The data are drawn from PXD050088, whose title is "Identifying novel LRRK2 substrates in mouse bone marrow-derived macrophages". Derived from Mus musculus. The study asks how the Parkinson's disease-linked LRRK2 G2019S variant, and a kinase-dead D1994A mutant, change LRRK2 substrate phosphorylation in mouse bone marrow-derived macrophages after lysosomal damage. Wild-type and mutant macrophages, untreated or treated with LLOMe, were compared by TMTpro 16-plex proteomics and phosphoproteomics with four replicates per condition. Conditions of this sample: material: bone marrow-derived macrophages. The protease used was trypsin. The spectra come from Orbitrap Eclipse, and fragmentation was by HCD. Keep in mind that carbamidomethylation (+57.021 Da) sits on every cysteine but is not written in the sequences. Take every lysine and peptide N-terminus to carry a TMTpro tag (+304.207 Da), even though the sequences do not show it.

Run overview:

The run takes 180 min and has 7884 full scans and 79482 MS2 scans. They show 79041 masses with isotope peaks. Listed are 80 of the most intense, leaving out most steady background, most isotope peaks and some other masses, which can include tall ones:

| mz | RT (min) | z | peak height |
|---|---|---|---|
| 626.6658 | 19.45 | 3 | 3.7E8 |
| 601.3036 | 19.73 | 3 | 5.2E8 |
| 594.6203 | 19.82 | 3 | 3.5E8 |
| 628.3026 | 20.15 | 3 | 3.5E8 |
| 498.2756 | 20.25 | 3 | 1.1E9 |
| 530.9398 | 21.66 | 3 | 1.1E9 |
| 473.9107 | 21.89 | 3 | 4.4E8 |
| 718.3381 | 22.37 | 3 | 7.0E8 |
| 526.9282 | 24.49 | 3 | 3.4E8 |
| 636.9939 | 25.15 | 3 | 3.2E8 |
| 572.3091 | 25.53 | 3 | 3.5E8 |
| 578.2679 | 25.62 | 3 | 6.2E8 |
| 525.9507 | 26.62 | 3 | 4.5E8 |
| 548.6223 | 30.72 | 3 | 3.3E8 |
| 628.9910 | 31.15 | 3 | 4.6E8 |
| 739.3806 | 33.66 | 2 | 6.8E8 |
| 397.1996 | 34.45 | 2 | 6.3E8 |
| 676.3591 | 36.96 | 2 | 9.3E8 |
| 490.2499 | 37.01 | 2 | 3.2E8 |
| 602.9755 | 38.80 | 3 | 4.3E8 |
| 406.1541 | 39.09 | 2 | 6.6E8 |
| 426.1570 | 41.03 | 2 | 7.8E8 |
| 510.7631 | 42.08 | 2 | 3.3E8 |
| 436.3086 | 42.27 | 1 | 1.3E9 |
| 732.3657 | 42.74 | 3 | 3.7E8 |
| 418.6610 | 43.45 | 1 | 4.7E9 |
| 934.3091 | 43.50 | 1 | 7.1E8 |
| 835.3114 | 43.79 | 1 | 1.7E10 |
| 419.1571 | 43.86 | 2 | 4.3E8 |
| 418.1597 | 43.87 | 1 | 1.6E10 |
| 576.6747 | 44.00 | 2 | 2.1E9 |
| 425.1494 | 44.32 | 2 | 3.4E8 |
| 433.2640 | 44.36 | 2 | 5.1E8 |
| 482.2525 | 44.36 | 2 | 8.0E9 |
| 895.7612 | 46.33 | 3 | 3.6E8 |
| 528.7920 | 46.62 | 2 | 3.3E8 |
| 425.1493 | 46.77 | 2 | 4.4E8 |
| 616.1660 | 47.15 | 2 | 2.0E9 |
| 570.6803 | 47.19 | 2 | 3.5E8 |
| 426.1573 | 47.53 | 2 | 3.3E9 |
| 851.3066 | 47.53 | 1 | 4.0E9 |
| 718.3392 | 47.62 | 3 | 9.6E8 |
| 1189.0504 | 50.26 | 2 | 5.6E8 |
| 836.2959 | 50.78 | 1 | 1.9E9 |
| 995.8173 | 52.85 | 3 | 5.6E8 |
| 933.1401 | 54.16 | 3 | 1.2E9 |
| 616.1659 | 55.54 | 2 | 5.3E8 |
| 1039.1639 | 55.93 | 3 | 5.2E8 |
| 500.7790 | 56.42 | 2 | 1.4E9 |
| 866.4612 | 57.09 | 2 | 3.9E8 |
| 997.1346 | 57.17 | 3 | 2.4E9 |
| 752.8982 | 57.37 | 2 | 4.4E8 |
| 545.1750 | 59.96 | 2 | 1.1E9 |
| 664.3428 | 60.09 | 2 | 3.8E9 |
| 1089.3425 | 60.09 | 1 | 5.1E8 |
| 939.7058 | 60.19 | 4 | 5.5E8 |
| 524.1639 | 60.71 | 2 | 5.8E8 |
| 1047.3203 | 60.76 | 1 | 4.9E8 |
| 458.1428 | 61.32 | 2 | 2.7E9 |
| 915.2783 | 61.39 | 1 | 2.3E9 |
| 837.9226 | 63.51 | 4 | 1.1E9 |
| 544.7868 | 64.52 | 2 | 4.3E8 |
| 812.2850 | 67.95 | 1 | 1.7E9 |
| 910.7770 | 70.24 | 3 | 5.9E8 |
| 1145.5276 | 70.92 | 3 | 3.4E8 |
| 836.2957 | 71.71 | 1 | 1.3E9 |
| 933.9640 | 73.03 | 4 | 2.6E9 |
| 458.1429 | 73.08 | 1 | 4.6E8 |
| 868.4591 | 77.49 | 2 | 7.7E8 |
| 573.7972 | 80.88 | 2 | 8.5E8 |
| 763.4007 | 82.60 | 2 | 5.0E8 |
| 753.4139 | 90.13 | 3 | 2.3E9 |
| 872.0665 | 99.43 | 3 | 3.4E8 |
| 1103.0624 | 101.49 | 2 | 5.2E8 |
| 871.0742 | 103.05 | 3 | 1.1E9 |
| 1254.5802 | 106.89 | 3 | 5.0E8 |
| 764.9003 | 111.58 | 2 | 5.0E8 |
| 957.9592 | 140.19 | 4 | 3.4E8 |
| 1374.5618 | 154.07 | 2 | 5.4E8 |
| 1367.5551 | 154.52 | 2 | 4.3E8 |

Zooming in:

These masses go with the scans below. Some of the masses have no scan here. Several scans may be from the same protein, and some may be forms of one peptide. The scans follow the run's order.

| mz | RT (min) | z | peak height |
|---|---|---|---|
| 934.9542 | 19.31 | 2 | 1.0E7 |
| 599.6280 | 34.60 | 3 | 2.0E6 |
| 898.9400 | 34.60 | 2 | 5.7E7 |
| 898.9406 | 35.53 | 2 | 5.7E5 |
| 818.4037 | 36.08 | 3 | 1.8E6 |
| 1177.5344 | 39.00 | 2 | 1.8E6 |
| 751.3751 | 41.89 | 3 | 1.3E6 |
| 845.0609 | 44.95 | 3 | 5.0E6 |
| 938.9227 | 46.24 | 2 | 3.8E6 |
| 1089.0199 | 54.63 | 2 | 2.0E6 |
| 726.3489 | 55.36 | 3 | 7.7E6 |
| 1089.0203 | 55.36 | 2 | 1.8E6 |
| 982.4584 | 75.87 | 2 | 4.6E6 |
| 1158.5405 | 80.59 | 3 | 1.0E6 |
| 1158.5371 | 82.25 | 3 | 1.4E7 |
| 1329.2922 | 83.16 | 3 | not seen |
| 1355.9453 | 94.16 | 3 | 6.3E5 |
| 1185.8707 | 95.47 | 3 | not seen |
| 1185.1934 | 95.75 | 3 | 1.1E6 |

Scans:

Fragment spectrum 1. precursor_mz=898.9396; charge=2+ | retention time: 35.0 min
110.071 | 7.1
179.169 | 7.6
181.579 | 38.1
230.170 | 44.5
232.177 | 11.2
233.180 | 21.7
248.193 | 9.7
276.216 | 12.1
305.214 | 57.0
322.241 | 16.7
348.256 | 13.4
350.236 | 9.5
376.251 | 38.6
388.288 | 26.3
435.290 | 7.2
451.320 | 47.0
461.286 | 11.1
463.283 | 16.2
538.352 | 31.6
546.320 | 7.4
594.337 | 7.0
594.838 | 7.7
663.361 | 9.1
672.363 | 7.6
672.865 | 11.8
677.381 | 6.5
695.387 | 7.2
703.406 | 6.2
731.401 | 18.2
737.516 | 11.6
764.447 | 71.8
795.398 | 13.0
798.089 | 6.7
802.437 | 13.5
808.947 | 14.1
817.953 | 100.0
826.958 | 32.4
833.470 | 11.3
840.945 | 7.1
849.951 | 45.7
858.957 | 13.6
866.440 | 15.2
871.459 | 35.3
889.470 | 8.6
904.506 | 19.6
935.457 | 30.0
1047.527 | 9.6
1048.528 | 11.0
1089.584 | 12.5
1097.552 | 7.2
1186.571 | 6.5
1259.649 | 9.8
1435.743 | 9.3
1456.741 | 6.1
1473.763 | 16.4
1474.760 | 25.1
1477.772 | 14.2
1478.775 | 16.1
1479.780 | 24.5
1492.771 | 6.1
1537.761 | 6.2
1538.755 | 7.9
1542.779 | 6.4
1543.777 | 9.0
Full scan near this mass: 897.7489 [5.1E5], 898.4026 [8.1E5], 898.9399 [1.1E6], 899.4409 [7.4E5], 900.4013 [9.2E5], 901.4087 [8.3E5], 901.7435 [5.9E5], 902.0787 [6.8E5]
Best hit: ASM(+15.99)GQAS(+79.97)PESK - almost certain, 99%
Source protein: Plexin domain-containing protein 2 (Plxdc2, Q9DC11)
Fragment matches:
cleaved tag: 305.214
a1: 348.256
b1: 376.251
a2: 435.290
y1: 451.320
b2: 463.283
y2: 538.352
b3-CH4SO: 546.320
b5-CH4SO: 731.401
y4: 764.447
b5: 795.398
b6-CH4SO: 802.437
y5-H3PO4: 833.470
prec-H3PO4++: 849.951
b6: 866.440
y6-H3PO4: 904.506
b7-H3PO4: 935.457
y8-H3PO4: 1089.584

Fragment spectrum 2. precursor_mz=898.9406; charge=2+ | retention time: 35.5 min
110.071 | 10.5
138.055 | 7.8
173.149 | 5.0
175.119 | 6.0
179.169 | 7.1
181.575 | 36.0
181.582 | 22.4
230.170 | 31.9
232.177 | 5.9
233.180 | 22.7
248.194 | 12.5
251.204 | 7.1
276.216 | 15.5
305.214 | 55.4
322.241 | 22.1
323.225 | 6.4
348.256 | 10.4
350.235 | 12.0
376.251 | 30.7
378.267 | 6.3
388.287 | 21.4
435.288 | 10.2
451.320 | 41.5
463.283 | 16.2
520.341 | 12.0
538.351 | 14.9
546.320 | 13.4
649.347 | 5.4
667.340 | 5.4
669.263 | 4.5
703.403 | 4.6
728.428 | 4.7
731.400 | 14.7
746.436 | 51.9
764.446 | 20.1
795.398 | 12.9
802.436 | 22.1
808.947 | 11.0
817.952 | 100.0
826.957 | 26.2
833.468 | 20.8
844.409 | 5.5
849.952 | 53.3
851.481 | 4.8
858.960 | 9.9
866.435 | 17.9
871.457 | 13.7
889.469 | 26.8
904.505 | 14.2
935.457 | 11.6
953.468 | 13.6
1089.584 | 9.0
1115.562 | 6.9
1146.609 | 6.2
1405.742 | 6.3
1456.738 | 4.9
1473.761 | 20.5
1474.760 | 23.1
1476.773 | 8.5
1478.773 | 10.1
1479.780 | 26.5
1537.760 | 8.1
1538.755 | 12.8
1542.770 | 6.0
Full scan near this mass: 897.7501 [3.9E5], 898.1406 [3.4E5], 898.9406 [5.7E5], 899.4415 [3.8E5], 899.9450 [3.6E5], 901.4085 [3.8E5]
Same precursor as scan 1. A modification may sit on another residue here, which would move the fragments between the two sites. Shared peaks include scan 1's b1, b2, b5, b6 and y1.
Best hit: ASM(+15.99)GQASPES(+79.97)K - more likely than not, 80%; ASM(+15.99)GQAS(+79.97)PESK - less likely, 20%
Source protein: Plexin domain-containing protein 2 (Plxdc2, Q9DC11)
Fragment matches for the leading candidate:
cleaved tag: 305.214
a1: 348.256
b1: 376.251
a2: 435.288
y1: 451.320
b2: 463.283
y2-H3PO4: 520.341
b3-CH4SO: 546.320
b4: 667.340
b5-CH4SO: 731.400
y4-H3PO4: 746.436
b5: 795.398
b6-CH4SO: 802.436
y5-H3PO4: 833.468
y4: 844.409
prec-H3PO4++: 849.952
b6: 866.435
b7-CH4SO: 889.469
y6-H3PO4: 904.505
b7-H2O: 935.457
b7: 953.468
y8-H3PO4: 1089.584
b9-CH4SO: 1115.562

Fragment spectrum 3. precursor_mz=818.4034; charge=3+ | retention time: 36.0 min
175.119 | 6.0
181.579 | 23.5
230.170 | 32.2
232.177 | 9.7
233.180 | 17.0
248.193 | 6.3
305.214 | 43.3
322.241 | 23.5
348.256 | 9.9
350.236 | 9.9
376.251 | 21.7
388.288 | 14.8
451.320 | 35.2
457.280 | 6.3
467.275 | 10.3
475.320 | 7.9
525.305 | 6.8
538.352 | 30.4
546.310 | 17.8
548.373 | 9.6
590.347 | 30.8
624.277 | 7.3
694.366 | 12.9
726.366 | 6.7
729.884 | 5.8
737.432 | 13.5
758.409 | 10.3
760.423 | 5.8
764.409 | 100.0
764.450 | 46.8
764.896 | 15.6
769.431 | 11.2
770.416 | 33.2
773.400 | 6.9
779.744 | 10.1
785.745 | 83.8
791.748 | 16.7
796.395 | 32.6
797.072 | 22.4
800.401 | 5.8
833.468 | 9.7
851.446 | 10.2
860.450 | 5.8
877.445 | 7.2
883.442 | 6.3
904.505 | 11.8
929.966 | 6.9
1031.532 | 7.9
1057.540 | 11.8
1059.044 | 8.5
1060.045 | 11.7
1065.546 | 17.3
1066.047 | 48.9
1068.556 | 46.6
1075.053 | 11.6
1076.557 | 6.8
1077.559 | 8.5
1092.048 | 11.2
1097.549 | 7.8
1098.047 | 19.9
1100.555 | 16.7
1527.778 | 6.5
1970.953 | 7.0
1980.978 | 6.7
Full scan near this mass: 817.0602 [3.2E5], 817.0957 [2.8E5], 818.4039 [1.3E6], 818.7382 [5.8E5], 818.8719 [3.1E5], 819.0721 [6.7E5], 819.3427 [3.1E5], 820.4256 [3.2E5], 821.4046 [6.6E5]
Against scan 1, this peptide measures about 656.32 Da heavier. Shared peaks include scan 1's b1, y1, y2 and y4.
Best hit: AVDTNRASM(+15.99)GQAS(+79.97)PESK - almost certain, 99%
Source protein: Plexin domain-containing protein 2 (Plxdc2, Q9DC11)
Fragment matches:
cleaved tag: 305.214
a1: 348.256
b1: 376.251
y1: 451.320
b2: 475.320
y2: 538.352
b3: 590.347
b11++: 726.366
y4: 764.450
prec-H3PO4+++: 785.745
b13-H3PO4++: 796.395
prec-CH4SO+++: 797.072
y5-H3PO4: 833.468
y14-H3PO4++: 883.442
y6-H3PO4: 904.505

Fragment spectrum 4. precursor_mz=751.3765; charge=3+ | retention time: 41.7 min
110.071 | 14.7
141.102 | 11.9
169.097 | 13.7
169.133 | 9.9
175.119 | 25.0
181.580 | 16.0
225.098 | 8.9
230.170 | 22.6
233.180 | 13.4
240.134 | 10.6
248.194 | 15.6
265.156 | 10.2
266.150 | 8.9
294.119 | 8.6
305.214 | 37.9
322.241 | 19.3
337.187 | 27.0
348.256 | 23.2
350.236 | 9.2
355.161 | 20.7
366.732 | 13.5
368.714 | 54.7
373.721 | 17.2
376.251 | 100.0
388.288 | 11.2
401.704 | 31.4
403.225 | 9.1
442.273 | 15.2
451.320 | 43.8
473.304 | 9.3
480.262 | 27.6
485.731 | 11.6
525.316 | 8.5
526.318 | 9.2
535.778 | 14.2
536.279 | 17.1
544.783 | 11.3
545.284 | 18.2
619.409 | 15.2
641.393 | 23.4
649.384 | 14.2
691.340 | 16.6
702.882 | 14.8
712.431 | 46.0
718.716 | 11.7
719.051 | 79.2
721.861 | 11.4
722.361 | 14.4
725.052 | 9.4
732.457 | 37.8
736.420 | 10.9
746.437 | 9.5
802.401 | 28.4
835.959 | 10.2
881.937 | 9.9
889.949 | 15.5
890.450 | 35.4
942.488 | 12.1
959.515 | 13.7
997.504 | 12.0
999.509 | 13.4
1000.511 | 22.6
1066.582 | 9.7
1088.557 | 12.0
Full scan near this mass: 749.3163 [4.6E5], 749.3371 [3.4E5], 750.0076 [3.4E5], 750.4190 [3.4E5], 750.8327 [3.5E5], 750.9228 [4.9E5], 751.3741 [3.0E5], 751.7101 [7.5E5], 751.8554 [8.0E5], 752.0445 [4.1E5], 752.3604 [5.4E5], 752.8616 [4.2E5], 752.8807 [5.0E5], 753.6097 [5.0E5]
Best hit: APPAAPAADEPGS(+79.97)PGGPPRR - almost certain, 99%
Source protein: Isoform 2 of NHS-like protein 3 (Nhsl3, A2A7S8-2)
Fragment matches:
y1: 175.119
PAA internal: 240.134
PPA internal: 266.150
cleaved tag: 305.214
PPAA internal: 337.187
a1: 348.256
PAAD internal: 355.161
y7++: 368.714
b1: 376.251
y8-H3PO4++: 403.225
b2: 473.304
y10-H3PO4++: 480.262
y11-H3PO4++: 544.783
b4: 641.393
b5: 712.431
prec-H3PO4+++: 718.716
y15-H3PO4++: 721.861
y15-H3PO4++ iso1: 722.361
y7: 736.420
y19-H3PO4++: 889.949
y10-H3PO4: 959.515
b9: 1066.582
y11-H3PO4: 1088.557

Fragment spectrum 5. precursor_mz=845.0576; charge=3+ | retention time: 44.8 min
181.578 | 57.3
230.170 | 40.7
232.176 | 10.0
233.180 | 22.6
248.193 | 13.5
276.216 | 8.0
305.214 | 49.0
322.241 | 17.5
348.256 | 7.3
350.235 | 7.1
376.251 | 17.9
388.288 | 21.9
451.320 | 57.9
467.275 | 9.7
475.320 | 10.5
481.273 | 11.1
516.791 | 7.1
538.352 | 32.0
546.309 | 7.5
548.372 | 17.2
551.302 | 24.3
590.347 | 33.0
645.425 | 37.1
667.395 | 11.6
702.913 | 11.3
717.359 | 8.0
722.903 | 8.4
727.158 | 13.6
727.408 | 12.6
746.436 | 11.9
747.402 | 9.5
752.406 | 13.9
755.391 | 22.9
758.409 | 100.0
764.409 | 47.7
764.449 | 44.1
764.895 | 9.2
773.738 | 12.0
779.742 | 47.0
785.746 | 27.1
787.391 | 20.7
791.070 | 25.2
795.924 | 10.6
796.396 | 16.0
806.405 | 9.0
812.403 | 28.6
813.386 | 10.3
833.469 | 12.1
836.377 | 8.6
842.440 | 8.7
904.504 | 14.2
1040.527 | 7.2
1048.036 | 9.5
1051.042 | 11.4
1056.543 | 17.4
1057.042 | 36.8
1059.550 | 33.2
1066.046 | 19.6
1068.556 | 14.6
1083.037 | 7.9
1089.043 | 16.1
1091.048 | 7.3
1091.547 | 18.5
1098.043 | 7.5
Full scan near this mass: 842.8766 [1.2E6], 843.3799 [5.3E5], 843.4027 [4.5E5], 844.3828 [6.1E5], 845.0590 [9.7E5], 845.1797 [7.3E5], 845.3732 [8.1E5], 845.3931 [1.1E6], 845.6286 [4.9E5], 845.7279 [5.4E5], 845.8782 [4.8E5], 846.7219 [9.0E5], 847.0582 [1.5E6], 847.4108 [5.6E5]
Against scan 3, this peptide measures about 79.96 Da heavier. Recurring here: scan 3's b1, b2, b3, y1, y2 and y4.
Best hit: AVDTNRAS(+79.97)M(+15.99)GQAS(+79.97)PESK - almost certain, 98%
Source protein: Plexin domain-containing protein 2 (Plxdc2, Q9DC11)
Fragment matches:
cleaved tag: 305.214
a1: 348.256
b1: 376.251
y1: 451.320
b2: 475.320
b6++: 481.273
b7++: 516.791
y2: 538.352
b8-H3PO4++: 551.302
b3: 590.347
y3: 667.395
b11-H3PO4++: 717.359
y4-H2O: 746.436
y4: 764.449
prec-H3PO4+++: 812.403
y5-H3PO4: 833.469
b13-H3PO4++: 836.377
y6-H3PO4: 904.504

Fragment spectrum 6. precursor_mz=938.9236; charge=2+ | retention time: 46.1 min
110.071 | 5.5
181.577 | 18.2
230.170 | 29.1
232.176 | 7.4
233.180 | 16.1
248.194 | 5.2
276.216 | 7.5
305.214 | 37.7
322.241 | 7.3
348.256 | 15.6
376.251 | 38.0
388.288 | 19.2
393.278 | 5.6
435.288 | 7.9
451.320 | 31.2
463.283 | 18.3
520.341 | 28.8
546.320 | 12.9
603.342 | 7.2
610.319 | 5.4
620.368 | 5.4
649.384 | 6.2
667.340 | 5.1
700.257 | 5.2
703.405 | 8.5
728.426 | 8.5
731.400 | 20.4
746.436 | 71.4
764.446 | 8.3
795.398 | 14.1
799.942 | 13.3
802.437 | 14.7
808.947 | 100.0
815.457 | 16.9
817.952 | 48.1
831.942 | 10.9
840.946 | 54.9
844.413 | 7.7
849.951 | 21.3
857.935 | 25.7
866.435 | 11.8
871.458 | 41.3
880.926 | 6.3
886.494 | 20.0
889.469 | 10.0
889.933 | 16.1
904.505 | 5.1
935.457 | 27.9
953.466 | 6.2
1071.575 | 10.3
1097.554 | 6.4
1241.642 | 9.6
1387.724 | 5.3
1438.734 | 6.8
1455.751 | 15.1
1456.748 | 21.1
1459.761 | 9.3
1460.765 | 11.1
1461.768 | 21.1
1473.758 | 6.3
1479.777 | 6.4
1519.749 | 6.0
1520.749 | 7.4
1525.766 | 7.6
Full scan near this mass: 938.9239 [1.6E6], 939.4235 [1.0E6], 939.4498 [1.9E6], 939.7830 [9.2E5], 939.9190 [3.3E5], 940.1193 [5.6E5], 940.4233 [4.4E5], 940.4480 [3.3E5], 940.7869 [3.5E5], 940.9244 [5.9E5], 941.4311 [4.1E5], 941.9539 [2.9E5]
Compared with scan 1, this peptide measures about 79.97 Da heavier. Recurring here: that scan's b1, b2, b5, b6 and y1. Shifted by that mass: scan 1's y4 to 844.413.
Best hit: ASM(+15.99)GQAS(+79.97)PES(+79.97)K - almost certain, 99%
Source protein: Plexin domain-containing protein 2 (Plxdc2, Q9DC11)
Fragment matches:
cleaved tag: 305.214
a1: 348.256
b1: 376.251
a2: 435.288
y1: 451.320
b2: 463.283
y2-H3PO4: 520.341
b3-CH4SO: 546.320
b4-CH4SO: 603.342
b3: 610.319
y3-H3PO4: 649.384
b4: 667.340
b5-CH4SO: 731.400
y4-H3PO4: 746.436
b5: 795.398
b6-CH4SO: 802.437
y4: 844.413
b6: 866.435
prec-H3PO4++: 889.933
b7-H3PO4: 935.457

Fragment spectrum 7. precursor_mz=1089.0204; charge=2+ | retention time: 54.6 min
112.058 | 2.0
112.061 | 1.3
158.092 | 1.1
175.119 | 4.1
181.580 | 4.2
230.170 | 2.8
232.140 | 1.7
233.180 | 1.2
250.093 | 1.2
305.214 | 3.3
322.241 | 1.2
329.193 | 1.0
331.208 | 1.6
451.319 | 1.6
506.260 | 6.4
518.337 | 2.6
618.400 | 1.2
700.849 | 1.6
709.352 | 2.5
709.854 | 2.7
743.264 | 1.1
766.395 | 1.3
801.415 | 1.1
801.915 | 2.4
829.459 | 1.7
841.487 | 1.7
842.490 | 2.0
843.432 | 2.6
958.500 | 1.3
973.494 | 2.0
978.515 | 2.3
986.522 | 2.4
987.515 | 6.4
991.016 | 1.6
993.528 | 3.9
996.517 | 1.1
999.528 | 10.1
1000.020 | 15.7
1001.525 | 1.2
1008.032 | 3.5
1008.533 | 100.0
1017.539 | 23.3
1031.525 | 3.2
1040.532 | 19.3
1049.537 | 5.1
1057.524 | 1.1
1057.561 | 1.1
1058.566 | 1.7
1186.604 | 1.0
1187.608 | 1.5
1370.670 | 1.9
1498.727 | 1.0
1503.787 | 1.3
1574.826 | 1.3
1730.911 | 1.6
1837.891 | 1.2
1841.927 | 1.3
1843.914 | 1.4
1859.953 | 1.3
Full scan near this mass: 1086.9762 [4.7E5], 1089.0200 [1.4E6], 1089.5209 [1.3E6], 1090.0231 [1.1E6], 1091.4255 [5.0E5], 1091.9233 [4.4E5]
Best hit: GRQGGS(+79.97)ESEAATLAM(+15.99)VGR - more likely than not, 65%; GRQGGSES(+79.97)EAATLAM(+15.99)VGR - less likely, 15%; GRQGGSESEAAT(+79.97)LAM(+15.99)VGR - less likely, 5%
Source protein: Rho GTPase-activating protein 45 (Arhgap45, Q3TBD2)
Fragment matches for the leading candidate:
y1-NH3: 158.092
y1: 175.119
y2: 232.140
cleaved tag: 305.214
y3: 331.208
b2: 518.337
a3: 618.400
b12-H3PO4++: 709.352
b12-H3PO4++ iso1: 709.854
b14-H3PO4++: 801.415
b6-H3PO4: 829.459
y9-CH4SO: 841.487
b7-H3PO4: 958.500
y11-CH4SO: 1057.561
y12-CH4SO: 1186.604
y12-CH4SO iso1: 1187.608

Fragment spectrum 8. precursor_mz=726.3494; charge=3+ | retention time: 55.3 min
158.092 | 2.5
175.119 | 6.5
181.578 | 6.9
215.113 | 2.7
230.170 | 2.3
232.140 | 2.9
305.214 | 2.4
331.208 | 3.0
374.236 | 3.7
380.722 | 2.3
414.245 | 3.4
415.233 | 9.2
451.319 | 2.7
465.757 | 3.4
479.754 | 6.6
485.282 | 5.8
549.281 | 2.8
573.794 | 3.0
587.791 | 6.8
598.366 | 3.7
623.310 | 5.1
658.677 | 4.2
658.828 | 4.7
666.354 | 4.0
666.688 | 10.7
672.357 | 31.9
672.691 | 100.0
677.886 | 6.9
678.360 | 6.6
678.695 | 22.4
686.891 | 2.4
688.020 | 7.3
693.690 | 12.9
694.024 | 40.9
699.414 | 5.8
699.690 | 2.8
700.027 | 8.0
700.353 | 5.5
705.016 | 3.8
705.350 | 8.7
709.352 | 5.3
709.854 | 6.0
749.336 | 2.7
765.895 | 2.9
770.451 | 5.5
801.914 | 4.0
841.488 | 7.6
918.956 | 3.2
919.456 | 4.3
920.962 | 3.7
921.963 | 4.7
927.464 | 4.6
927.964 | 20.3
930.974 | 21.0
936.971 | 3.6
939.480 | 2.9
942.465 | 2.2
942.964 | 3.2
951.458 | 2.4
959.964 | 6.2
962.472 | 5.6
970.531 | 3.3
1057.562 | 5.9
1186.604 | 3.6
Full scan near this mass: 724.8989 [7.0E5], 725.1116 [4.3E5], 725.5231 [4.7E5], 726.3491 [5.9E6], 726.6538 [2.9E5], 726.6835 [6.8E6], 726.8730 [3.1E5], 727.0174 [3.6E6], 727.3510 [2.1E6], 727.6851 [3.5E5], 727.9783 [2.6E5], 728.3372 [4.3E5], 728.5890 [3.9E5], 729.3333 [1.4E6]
Best hit: GRQGGS(+79.97)ESEAATLAM(+15.99)VGR - almost certain, 98%
Source protein: Rho GTPase-activating protein 45 (Arhgap45, Q3TBD2)
Fragment matches:
y1-NH3: 158.092
y1: 175.119
y2-NH3: 215.113
y2: 232.140
cleaved tag: 305.214
y3: 331.208
b5++: 380.722
y4-CH4SO: 414.245
b6-H3PO4++: 415.233
b7-H3PO4++: 479.754
y5-CH4SO: 485.282
y5: 549.281
b9-H3PO4++: 587.791
y6-CH4SO: 598.366
b10-H3PO4++: 623.310
b11-H3PO4++: 658.828
prec-H3PO4+++: 693.690
y7-CH4SO: 699.414
prec-CH4SO+++: 705.016
prec-CH4SO+++ iso1: 705.350
b12-H3PO4++: 709.352
b12-H3PO4++ iso1: 709.854
b12-H2O++: 749.336
b13-H3PO4++: 765.895
y8-CH4SO: 770.451
y9-CH4SO: 841.488
y10-CH4SO: 970.531
y11-CH4SO: 1057.562
y12-CH4SO: 1186.604

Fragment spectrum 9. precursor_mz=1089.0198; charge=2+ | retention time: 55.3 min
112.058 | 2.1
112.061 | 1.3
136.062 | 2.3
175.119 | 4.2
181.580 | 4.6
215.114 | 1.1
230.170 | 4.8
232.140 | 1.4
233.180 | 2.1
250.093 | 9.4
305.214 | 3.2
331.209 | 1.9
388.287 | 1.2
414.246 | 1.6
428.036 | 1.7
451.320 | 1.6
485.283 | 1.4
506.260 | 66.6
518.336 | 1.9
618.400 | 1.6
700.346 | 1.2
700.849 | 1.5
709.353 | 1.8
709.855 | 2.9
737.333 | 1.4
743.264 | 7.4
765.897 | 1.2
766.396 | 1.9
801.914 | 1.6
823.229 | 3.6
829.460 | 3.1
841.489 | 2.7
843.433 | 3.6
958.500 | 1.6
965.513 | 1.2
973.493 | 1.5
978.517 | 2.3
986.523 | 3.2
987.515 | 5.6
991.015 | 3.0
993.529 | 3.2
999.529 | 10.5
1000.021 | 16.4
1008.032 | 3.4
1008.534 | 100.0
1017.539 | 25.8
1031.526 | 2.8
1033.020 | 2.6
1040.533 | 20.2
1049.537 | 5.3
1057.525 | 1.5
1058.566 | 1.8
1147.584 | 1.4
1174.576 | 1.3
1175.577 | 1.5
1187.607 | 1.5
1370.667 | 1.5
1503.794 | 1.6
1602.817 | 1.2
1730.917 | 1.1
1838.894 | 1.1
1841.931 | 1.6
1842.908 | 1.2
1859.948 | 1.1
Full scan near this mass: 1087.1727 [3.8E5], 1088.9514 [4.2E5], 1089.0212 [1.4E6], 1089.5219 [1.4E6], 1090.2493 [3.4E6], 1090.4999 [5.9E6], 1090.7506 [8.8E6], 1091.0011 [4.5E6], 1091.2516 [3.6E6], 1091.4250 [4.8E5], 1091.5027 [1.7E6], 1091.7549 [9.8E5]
Same neutral mass as scan 8, at another charge and at about the same time. Recurring here: scan 8's y1, y2 and y3.
Best hit: GRQGGS(+79.97)ESEAATLAM(+15.99)VGR - more likely than not, 70%; GRQGGSES(+79.97)EAATLAM(+15.99)VGR - less likely, 15%; GRQGGSESEAAT(+79.97)LAM(+15.99)VGR - less likely, 5%
Source protein: Rho GTPase-activating protein 45 (Arhgap45, Q3TBD2)
Fragment matches for the leading candidate:
y1: 175.119
y2-NH3: 215.114
y2: 232.140
cleaved tag: 305.214
y3: 331.209
y4-CH4SO: 414.246
y5-CH4SO: 485.283
b2: 518.336
a3: 618.400
b12-H3PO4++: 709.353
b12-H3PO4++ iso1: 709.855
b13-H3PO4++: 765.897
b13-H3PO4++ iso1: 766.396
b6-H3PO4: 829.460
y9-CH4SO: 841.489
b7-H3PO4: 958.500
b9-H3PO4: 1174.576
b9-H3PO4 iso1: 1175.577

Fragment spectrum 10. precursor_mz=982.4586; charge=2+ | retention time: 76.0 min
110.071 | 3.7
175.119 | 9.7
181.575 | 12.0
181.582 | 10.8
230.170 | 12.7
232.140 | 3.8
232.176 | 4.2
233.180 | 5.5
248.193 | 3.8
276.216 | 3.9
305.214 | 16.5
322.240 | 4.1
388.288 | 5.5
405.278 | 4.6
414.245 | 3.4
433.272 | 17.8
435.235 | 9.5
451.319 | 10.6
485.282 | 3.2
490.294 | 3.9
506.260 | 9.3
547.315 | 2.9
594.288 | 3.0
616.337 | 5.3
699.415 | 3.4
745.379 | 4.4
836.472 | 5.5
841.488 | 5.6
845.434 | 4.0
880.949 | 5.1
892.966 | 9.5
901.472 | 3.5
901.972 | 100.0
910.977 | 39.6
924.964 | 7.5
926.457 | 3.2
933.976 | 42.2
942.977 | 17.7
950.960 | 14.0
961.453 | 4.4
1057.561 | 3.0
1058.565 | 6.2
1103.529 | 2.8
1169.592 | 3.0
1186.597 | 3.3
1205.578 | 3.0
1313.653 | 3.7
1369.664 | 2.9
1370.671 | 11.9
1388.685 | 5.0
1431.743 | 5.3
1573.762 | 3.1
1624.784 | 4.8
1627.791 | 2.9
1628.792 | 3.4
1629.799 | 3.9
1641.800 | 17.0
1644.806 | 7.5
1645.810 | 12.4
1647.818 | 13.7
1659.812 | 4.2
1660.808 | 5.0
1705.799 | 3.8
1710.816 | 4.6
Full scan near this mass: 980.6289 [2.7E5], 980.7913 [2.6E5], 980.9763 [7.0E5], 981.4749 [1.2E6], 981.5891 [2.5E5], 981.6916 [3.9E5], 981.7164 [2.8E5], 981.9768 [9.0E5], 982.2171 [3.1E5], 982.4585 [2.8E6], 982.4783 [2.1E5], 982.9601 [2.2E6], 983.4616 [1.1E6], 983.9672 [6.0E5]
Best hit: QGGS(+79.97)ESEAATLAM(+15.99)VGR - more likely than not, 75%; QGGSES(+79.97)EAATLAM(+15.99)VGR - less likely, 15%
Source protein: Rho GTPase-activating protein 45 (Arhgap45, Q3TBD2)
Fragment matches for the leading candidate:
y1: 175.119
y2: 232.140
cleaved tag: 305.214
a1: 405.278
y4-CH4SO: 414.245
b1: 433.272
y5-CH4SO: 485.282
b2: 490.294
b3: 547.315
b4-H3PO4: 616.337
y7-CH4SO: 699.415
b5-H3PO4: 745.379
y9-CH4SO: 841.488
b7-H3PO4: 961.453
y11-CH4SO: 1057.561
b9-H3PO4: 1103.529
y12-CH4SO: 1186.597
b12-H3PO4: 1388.685

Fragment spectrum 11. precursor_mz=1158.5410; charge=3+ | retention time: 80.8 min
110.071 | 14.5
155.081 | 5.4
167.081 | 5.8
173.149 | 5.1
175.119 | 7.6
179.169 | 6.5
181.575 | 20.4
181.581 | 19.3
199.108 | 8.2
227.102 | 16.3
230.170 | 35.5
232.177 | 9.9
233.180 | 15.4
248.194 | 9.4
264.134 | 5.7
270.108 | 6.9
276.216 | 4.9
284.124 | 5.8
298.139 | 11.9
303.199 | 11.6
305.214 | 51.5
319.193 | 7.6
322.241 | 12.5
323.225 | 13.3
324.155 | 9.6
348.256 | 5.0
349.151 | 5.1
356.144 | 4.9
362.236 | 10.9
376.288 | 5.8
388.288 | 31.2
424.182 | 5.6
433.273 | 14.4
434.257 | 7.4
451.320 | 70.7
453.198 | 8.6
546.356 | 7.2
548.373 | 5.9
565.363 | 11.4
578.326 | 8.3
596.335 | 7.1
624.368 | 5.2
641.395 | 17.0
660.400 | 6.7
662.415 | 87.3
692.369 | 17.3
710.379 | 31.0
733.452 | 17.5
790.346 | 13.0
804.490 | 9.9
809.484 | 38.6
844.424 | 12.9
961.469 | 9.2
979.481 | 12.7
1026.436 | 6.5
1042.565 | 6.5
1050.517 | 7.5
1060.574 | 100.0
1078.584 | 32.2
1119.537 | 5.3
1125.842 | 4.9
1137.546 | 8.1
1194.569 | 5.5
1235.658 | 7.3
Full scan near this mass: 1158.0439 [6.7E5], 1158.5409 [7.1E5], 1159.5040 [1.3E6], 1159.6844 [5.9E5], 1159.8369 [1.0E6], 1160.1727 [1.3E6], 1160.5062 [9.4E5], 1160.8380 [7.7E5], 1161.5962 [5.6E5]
Best hit: GSFNPGDASGPEAAGS(+79.97)PPEEGGTSEAAPNK - highly likely, 90%
Source protein: Rho GTPase-activating protein 45 (Arhgap45, Q3TBD2)
Fragment matches:
PGD internal: 270.108
GPE internal: 284.124
PEA internal: 298.139
cleaved tag: 305.214
PPE internal: 324.155
SFN internal: 349.151
PEE internal: 356.144
b1: 362.236
y1: 451.320
PPEE internal: 453.198
y2: 565.363
b3-H2O: 578.326
b3: 596.335
y3: 662.415
b4-H2O: 692.369
b4: 710.379
y4: 733.452
y5: 804.490
y14++: 844.424
b7-H2O: 961.469
b7: 979.481
b8: 1050.517
b9-H2O: 1119.537
b9: 1137.546
b10: 1194.569
y10: 1235.658

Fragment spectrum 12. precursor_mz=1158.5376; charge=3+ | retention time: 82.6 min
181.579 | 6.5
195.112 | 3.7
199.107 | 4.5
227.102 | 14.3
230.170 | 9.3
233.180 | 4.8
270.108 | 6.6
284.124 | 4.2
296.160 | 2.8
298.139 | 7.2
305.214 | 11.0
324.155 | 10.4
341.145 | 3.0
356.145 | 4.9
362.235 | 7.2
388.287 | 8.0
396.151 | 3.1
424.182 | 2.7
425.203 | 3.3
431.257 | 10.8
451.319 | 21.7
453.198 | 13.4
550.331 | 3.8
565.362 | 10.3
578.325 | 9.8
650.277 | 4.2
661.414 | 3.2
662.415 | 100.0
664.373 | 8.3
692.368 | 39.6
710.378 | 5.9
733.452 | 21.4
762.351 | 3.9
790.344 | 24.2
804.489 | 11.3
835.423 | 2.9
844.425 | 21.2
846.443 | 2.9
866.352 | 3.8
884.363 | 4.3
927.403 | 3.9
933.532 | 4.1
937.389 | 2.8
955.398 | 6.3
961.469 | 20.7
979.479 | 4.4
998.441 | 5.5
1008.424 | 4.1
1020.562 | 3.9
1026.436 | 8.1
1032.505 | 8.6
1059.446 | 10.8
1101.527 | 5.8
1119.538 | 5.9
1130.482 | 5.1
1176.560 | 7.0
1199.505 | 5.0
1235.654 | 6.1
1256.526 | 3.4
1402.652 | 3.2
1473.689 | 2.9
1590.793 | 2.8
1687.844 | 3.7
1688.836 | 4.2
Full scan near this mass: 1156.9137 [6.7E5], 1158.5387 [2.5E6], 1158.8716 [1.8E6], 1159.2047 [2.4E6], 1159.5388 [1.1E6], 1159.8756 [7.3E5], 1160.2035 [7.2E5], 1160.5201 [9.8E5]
The same precursor as scan 11, but 2 min later. A modification may sit on another residue here, which would move the fragments between the two sites. Recurring here: scan 11's b1, y1, y2, y3, y4, y5, y10 and y14++.
Best hit: GS(+79.97)FNPGDASGPEAAGSPPEEGGTSEAAPNK - almost certain, 99%
Source protein: Rho GTPase-activating protein 45 (Arhgap45, Q3TBD2)
Fragment matches:
PP internal: 195.112
PE-CO internal: 199.107
PE internal: 227.102
PGD internal: 270.108
GPE internal: 284.124
PEA internal: 298.139
cleaved tag: 305.214
PPE internal: 324.155
PGDA internal: 341.145
PEE internal: 356.145
b1: 362.235
b2-H3PO4: 431.257
y1: 451.319
PPEE internal: 453.198
y2: 565.362
b3-H3PO4: 578.325
y3: 662.415
b4-H3PO4: 692.368
y4: 733.452
a4: 762.351
b4: 790.344
y5: 804.489
y14-H2O++: 835.423
y14++: 844.425
b6-H3PO4: 846.443
y6: 933.532
b7-H3PO4: 961.469
y7: 1020.562
b8-H3PO4: 1032.505
b7: 1059.446
b9-H3PO4: 1119.538
b8: 1130.482
b10-H3PO4: 1176.560
b9-H2O: 1199.505
y10: 1235.654
b10-H2O: 1256.526
b12-H3PO4: 1402.652
b13-H3PO4: 1473.689
y13: 1590.793
y14: 1687.844
y14 iso1: 1688.836

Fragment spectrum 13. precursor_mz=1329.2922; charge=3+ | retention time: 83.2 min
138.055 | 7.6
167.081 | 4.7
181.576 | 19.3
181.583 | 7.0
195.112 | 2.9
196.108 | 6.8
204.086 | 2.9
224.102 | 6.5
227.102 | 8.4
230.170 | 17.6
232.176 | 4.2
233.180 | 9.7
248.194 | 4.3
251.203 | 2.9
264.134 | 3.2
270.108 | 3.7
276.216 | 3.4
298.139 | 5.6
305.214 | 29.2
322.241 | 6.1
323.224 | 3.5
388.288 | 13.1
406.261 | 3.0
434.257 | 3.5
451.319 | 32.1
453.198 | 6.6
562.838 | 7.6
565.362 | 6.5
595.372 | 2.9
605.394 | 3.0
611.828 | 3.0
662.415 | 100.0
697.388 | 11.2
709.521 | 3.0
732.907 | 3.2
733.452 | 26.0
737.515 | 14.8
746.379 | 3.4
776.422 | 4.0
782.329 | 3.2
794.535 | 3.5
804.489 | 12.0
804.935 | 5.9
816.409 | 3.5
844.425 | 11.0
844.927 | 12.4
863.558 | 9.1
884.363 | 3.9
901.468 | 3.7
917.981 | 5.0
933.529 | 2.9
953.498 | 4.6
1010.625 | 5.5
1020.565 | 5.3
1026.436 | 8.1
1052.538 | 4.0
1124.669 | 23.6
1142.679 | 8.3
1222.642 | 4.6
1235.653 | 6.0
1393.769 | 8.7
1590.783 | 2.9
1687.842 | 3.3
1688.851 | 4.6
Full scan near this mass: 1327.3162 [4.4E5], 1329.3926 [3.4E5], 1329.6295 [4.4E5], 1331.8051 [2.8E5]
Compared with scan 11, this peptide measures about 512.25 Da heavier. Shared peaks include that scan's y1, y2, y3, y4, y5, y10 and y14++. Moved by the same mass: scan 11's b4 to 1222.642 (b5 here).
Best hit: KGS(+79.97)FNPGDASGPEAAGS(+79.97)PPEEGGTSEAAPNK - almost certain, 99%
Source protein: Rho GTPase-activating protein 45 (Arhgap45, Q3TBD2)
Fragment matches:
PP internal: 195.112
PE internal: 227.102
PGD internal: 270.108
PEA internal: 298.139
cleaved tag: 305.214
y1: 451.319
PPEE internal: 453.198
b5-H3PO4++: 562.838
y2: 565.362
b5++: 611.828
y3: 662.415
b8-H3PO4++: 697.388
a1: 709.521
b9-H3PO4++: 732.907
y4: 733.452
b1: 737.515
b8++: 746.379
b10-H3PO4++: 776.422
b2: 794.535
y5: 804.489
b11-H3PO4++: 804.935
b10-H2O++: 816.409
y14++: 844.425
y14++ iso1: 844.927
b3-H3PO4: 863.558
b13-H3PO4++: 917.981
y6: 933.529
b14-H3PO4++: 953.498
b4-H3PO4: 1010.625
y7: 1020.565
b5-H3PO4: 1124.669
b5: 1222.642
y10: 1235.653
b8-H3PO4: 1393.769
y13: 1590.783
y14: 1687.842
y14 iso1: 1688.851

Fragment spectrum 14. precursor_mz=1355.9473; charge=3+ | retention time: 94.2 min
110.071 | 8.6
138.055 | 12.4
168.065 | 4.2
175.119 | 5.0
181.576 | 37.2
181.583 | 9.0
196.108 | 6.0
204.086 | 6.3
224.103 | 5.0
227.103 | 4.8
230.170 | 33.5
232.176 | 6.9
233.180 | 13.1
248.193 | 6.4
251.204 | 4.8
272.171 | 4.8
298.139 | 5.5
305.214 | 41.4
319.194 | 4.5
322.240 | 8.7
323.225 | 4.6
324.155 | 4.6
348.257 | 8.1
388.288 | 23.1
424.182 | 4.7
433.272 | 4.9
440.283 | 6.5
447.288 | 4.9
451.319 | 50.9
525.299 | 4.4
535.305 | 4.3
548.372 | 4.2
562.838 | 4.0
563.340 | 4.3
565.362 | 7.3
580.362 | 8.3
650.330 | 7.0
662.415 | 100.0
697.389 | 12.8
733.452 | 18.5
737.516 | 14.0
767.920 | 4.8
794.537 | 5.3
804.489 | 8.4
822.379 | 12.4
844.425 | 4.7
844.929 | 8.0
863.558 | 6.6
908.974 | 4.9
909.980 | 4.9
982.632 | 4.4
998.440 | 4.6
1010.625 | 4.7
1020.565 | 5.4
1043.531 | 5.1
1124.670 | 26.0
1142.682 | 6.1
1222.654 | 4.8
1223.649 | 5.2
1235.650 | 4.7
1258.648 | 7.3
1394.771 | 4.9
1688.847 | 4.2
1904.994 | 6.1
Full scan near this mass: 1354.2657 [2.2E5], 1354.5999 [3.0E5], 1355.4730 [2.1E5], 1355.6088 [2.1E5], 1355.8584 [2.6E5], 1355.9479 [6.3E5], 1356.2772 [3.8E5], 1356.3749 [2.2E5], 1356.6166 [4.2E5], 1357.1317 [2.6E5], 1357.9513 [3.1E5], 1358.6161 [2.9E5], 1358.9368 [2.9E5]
Against scan 13, this peptide measures about 79.97 Da heavier. Recurring here: that scan's y1, y2, y3, y4, y5, y7, y10 and y14++.
Best hit: KGS(+79.97)FNPGDAS(+79.97)GPEAAGS(+79.97)PPEEGGTSEAAPNK - almost certain, 98%
Source protein: Rho GTPase-activating protein 45 (Arhgap45, Q3TBD2)
Fragment matches:
PE internal: 227.103
PEA internal: 298.139
cleaved tag: 305.214
PPE internal: 324.155
y1: 451.319
b5-H3PO4++: 562.838
b5-H3PO4++ iso1: 563.340
y2: 565.362
y3: 662.415
b8-H3PO4++: 697.389
y4: 733.452
b1: 737.516
b2: 794.537
y5: 804.489
y14++: 844.425
y14++ iso1: 844.929
b3-H3PO4: 863.558
b13-NH3++: 998.440
b4-H3PO4: 1010.625
y7: 1020.565
b5-H3PO4: 1124.670
b5: 1222.654
b5 iso1: 1223.649
y10: 1235.650

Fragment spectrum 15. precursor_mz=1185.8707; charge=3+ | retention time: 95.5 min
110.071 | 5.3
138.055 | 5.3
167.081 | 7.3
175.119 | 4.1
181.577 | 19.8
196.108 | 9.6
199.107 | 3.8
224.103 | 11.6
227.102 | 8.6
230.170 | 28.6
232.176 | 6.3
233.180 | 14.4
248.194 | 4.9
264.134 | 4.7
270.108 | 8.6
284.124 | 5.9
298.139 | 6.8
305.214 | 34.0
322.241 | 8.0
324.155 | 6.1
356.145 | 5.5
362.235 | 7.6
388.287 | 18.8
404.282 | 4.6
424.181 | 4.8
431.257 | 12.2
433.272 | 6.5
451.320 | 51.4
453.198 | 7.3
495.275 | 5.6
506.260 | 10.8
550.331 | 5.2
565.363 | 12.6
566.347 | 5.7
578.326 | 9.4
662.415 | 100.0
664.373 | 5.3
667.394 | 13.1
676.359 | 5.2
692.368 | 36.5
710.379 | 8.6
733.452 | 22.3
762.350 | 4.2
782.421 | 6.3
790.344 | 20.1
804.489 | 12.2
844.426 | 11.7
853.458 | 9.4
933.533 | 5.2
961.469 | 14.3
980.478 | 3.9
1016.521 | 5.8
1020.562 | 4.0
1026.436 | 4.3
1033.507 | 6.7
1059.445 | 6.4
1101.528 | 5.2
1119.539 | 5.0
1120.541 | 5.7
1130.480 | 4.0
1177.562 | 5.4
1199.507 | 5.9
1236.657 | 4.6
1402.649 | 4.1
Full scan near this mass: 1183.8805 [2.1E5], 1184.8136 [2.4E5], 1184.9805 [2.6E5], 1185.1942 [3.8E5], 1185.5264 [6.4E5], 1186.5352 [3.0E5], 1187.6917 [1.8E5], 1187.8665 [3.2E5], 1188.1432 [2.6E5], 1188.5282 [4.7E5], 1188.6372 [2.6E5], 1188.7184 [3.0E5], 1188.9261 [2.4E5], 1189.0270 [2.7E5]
Best hit: GS(+79.97)FNPGDASGPEAAGS(+79.97)PPEEGGTSEAAPNK with an M+2 precursor - highly likely, 85%
Source protein: Rho GTPase-activating protein 45 (Arhgap45, Q3TBD2)
Fragment matches:
PE-CO internal: 199.107
PE internal: 227.102
PGD internal: 270.108
GPE internal: 284.124
PEA internal: 298.139
cleaved tag: 305.214
PPE internal: 324.155
PEE internal: 356.145
b1: 362.235
b2-H3PO4: 431.257
y1: 451.320
PPEE internal: 453.198
y2: 565.363
b3-H3PO4: 578.326
y3: 662.415
b4-H3PO4: 692.368
y4: 733.452
a4: 762.350
b4: 790.344
y5: 804.489
y14++: 844.426
y6: 933.533
b7-H3PO4: 961.469
y7: 1020.562
b7: 1059.445
b9-H3PO4: 1119.539
b9-H3PO4 iso1: 1120.541
b8: 1130.480
b9-H2O: 1199.507
b12-H3PO4: 1402.649

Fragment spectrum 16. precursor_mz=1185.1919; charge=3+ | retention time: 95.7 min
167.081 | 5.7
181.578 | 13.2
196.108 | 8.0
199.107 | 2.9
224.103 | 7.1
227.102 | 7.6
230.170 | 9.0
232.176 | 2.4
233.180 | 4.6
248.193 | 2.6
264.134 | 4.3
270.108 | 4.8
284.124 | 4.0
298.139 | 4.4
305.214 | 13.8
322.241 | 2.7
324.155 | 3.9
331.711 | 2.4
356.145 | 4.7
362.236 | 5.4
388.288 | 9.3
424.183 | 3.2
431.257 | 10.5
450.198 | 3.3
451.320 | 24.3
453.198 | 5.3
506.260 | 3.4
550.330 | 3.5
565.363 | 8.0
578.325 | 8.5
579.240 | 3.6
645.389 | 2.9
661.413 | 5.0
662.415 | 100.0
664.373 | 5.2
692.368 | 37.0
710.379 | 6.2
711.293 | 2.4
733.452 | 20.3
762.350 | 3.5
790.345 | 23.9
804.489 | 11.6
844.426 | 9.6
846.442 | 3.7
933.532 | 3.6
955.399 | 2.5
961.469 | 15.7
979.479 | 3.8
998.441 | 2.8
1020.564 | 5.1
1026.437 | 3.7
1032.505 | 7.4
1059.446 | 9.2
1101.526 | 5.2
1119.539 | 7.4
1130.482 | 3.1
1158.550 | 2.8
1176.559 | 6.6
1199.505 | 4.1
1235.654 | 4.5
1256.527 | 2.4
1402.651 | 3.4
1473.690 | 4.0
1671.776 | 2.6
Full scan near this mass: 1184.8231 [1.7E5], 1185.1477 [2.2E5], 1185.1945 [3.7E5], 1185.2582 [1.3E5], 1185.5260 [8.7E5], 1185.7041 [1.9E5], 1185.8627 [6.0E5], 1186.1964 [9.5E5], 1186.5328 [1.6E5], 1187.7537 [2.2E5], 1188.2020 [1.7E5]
Compared with scan 11, the neutral mass is about 79.95 Da heavier. Shared peaks include that scan's b1, y1, y2, y3, y4, y5, y10 and y14++. Moved by the same mass: scan 11's b4 to 790.345, b7 to 1059.446, b8 to 1130.482.
Best hit: GS(+79.97)FNPGDASGPEAAGS(+79.97)PPEEGGTSEAAPNK - almost certain, 99%
Source protein: Rho GTPase-activating protein 45 (Arhgap45, Q3TBD2)
Fragment matches:
PE-CO internal: 199.107
PE internal: 227.102
PGD internal: 270.108
GPE internal: 284.124
PEA internal: 298.139
cleaved tag: 305.214
PPE internal: 324.155
y3++: 331.711
PEE internal: 356.145
b1: 362.236
b2-H3PO4: 431.257
y1: 451.320
PPEE internal: 453.198
y2: 565.363
b3-H3PO4: 578.325
y3-NH3: 645.389
y3: 662.415
b4-H3PO4: 692.368
y4: 733.452
a4: 762.350
b4: 790.345
y5: 804.489
y14++: 844.426
b6-H3PO4: 846.442
y6: 933.532
b7-H3PO4: 961.469
y7: 1020.564
b8-H3PO4: 1032.505
b7: 1059.446
b9-H3PO4: 1119.539
b8: 1130.482
b10-H3PO4: 1176.559
b9-H2O: 1199.505
y10: 1235.654
b10-H2O: 1256.527
b12-H3PO4: 1402.651
b13-H3PO4: 1473.690

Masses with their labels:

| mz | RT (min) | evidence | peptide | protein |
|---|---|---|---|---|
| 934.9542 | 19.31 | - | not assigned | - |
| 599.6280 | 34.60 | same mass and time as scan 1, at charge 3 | ASM(+15.99)GQAS(+79.97)PESK | Plxdc2 |
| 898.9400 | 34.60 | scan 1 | ASM(+15.99)GQAS(+79.97)PESK | Plxdc2 |
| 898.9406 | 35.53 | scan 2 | ASM(+15.99)GQASPES(+79.97)K (site uncertain) | Plxdc2 |
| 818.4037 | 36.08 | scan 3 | AVDTNRASM(+15.99)GQAS(+79.97)PESK | Plxdc2 |
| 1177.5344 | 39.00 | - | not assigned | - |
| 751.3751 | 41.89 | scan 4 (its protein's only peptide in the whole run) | APPAAPAADEPGS(+79.97)PGGPPRR | Nhsl3 (rests on one peptide) |
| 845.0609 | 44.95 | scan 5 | AVDTNRAS(+79.97)M(+15.99)GQAS(+79.97)PESK | Plxdc2 |
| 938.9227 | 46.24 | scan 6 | ASM(+15.99)GQAS(+79.97)PES(+79.97)K | Plxdc2 |
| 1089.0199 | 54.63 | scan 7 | GRQGGS(+79.97)ESEAATLAM(+15.99)VGR (site uncertain) | Arhgap45 |
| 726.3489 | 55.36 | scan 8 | GRQGGS(+79.97)ESEAATLAM(+15.99)VGR | Arhgap45 |
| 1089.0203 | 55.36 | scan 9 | GRQGGS(+79.97)ESEAATLAM(+15.99)VGR (site uncertain) | Arhgap45 |
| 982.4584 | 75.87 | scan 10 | QGGS(+79.97)ESEAATLAM(+15.99)VGR (site uncertain) | Arhgap45 |
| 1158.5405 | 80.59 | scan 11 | GSFNPGDASGPEAAGS(+79.97)PPEEGGTSEAAPNK | Arhgap45 |
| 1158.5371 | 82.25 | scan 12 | GS(+79.97)FNPGDASGPEAAGSPPEEGGTSEAAPNK | Arhgap45 |
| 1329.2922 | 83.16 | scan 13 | KGS(+79.97)FNPGDASGPEAAGS(+79.97)PPEEGGTSEAAPNK | Arhgap45 |
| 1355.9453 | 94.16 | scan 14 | KGS(+79.97)FNPGDAS(+79.97)GPEAAGS(+79.97)PPEEGGTSEAAPNK | Arhgap45 |
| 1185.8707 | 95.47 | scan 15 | GS(+79.97)FNPGDASGPEAAGS(+79.97)PPEEGGTSEAAPNK with an M+2 precursor | Arhgap45 |
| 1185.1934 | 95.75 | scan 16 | GS(+79.97)FNPGDASGPEAAGS(+79.97)PPEEGGTSEAAPNK | Arhgap45 |

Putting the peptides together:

- Scans 1, 2, 3, 5 and 6: 2 peptides of Plexin domain-containing protein 2 (Plxdc2, Q9DC11). These scans cover residues 74-90 of its 530 residues.
- Scans 7, 8, 9, 10, 11, 12, 13, 14, 15 and 16: 4 peptides of Rho GTPase-activating protein 45 (Arhgap45, Q3TBD2). These scans cover residues 575-605 and 870-887 of its 1116 residues.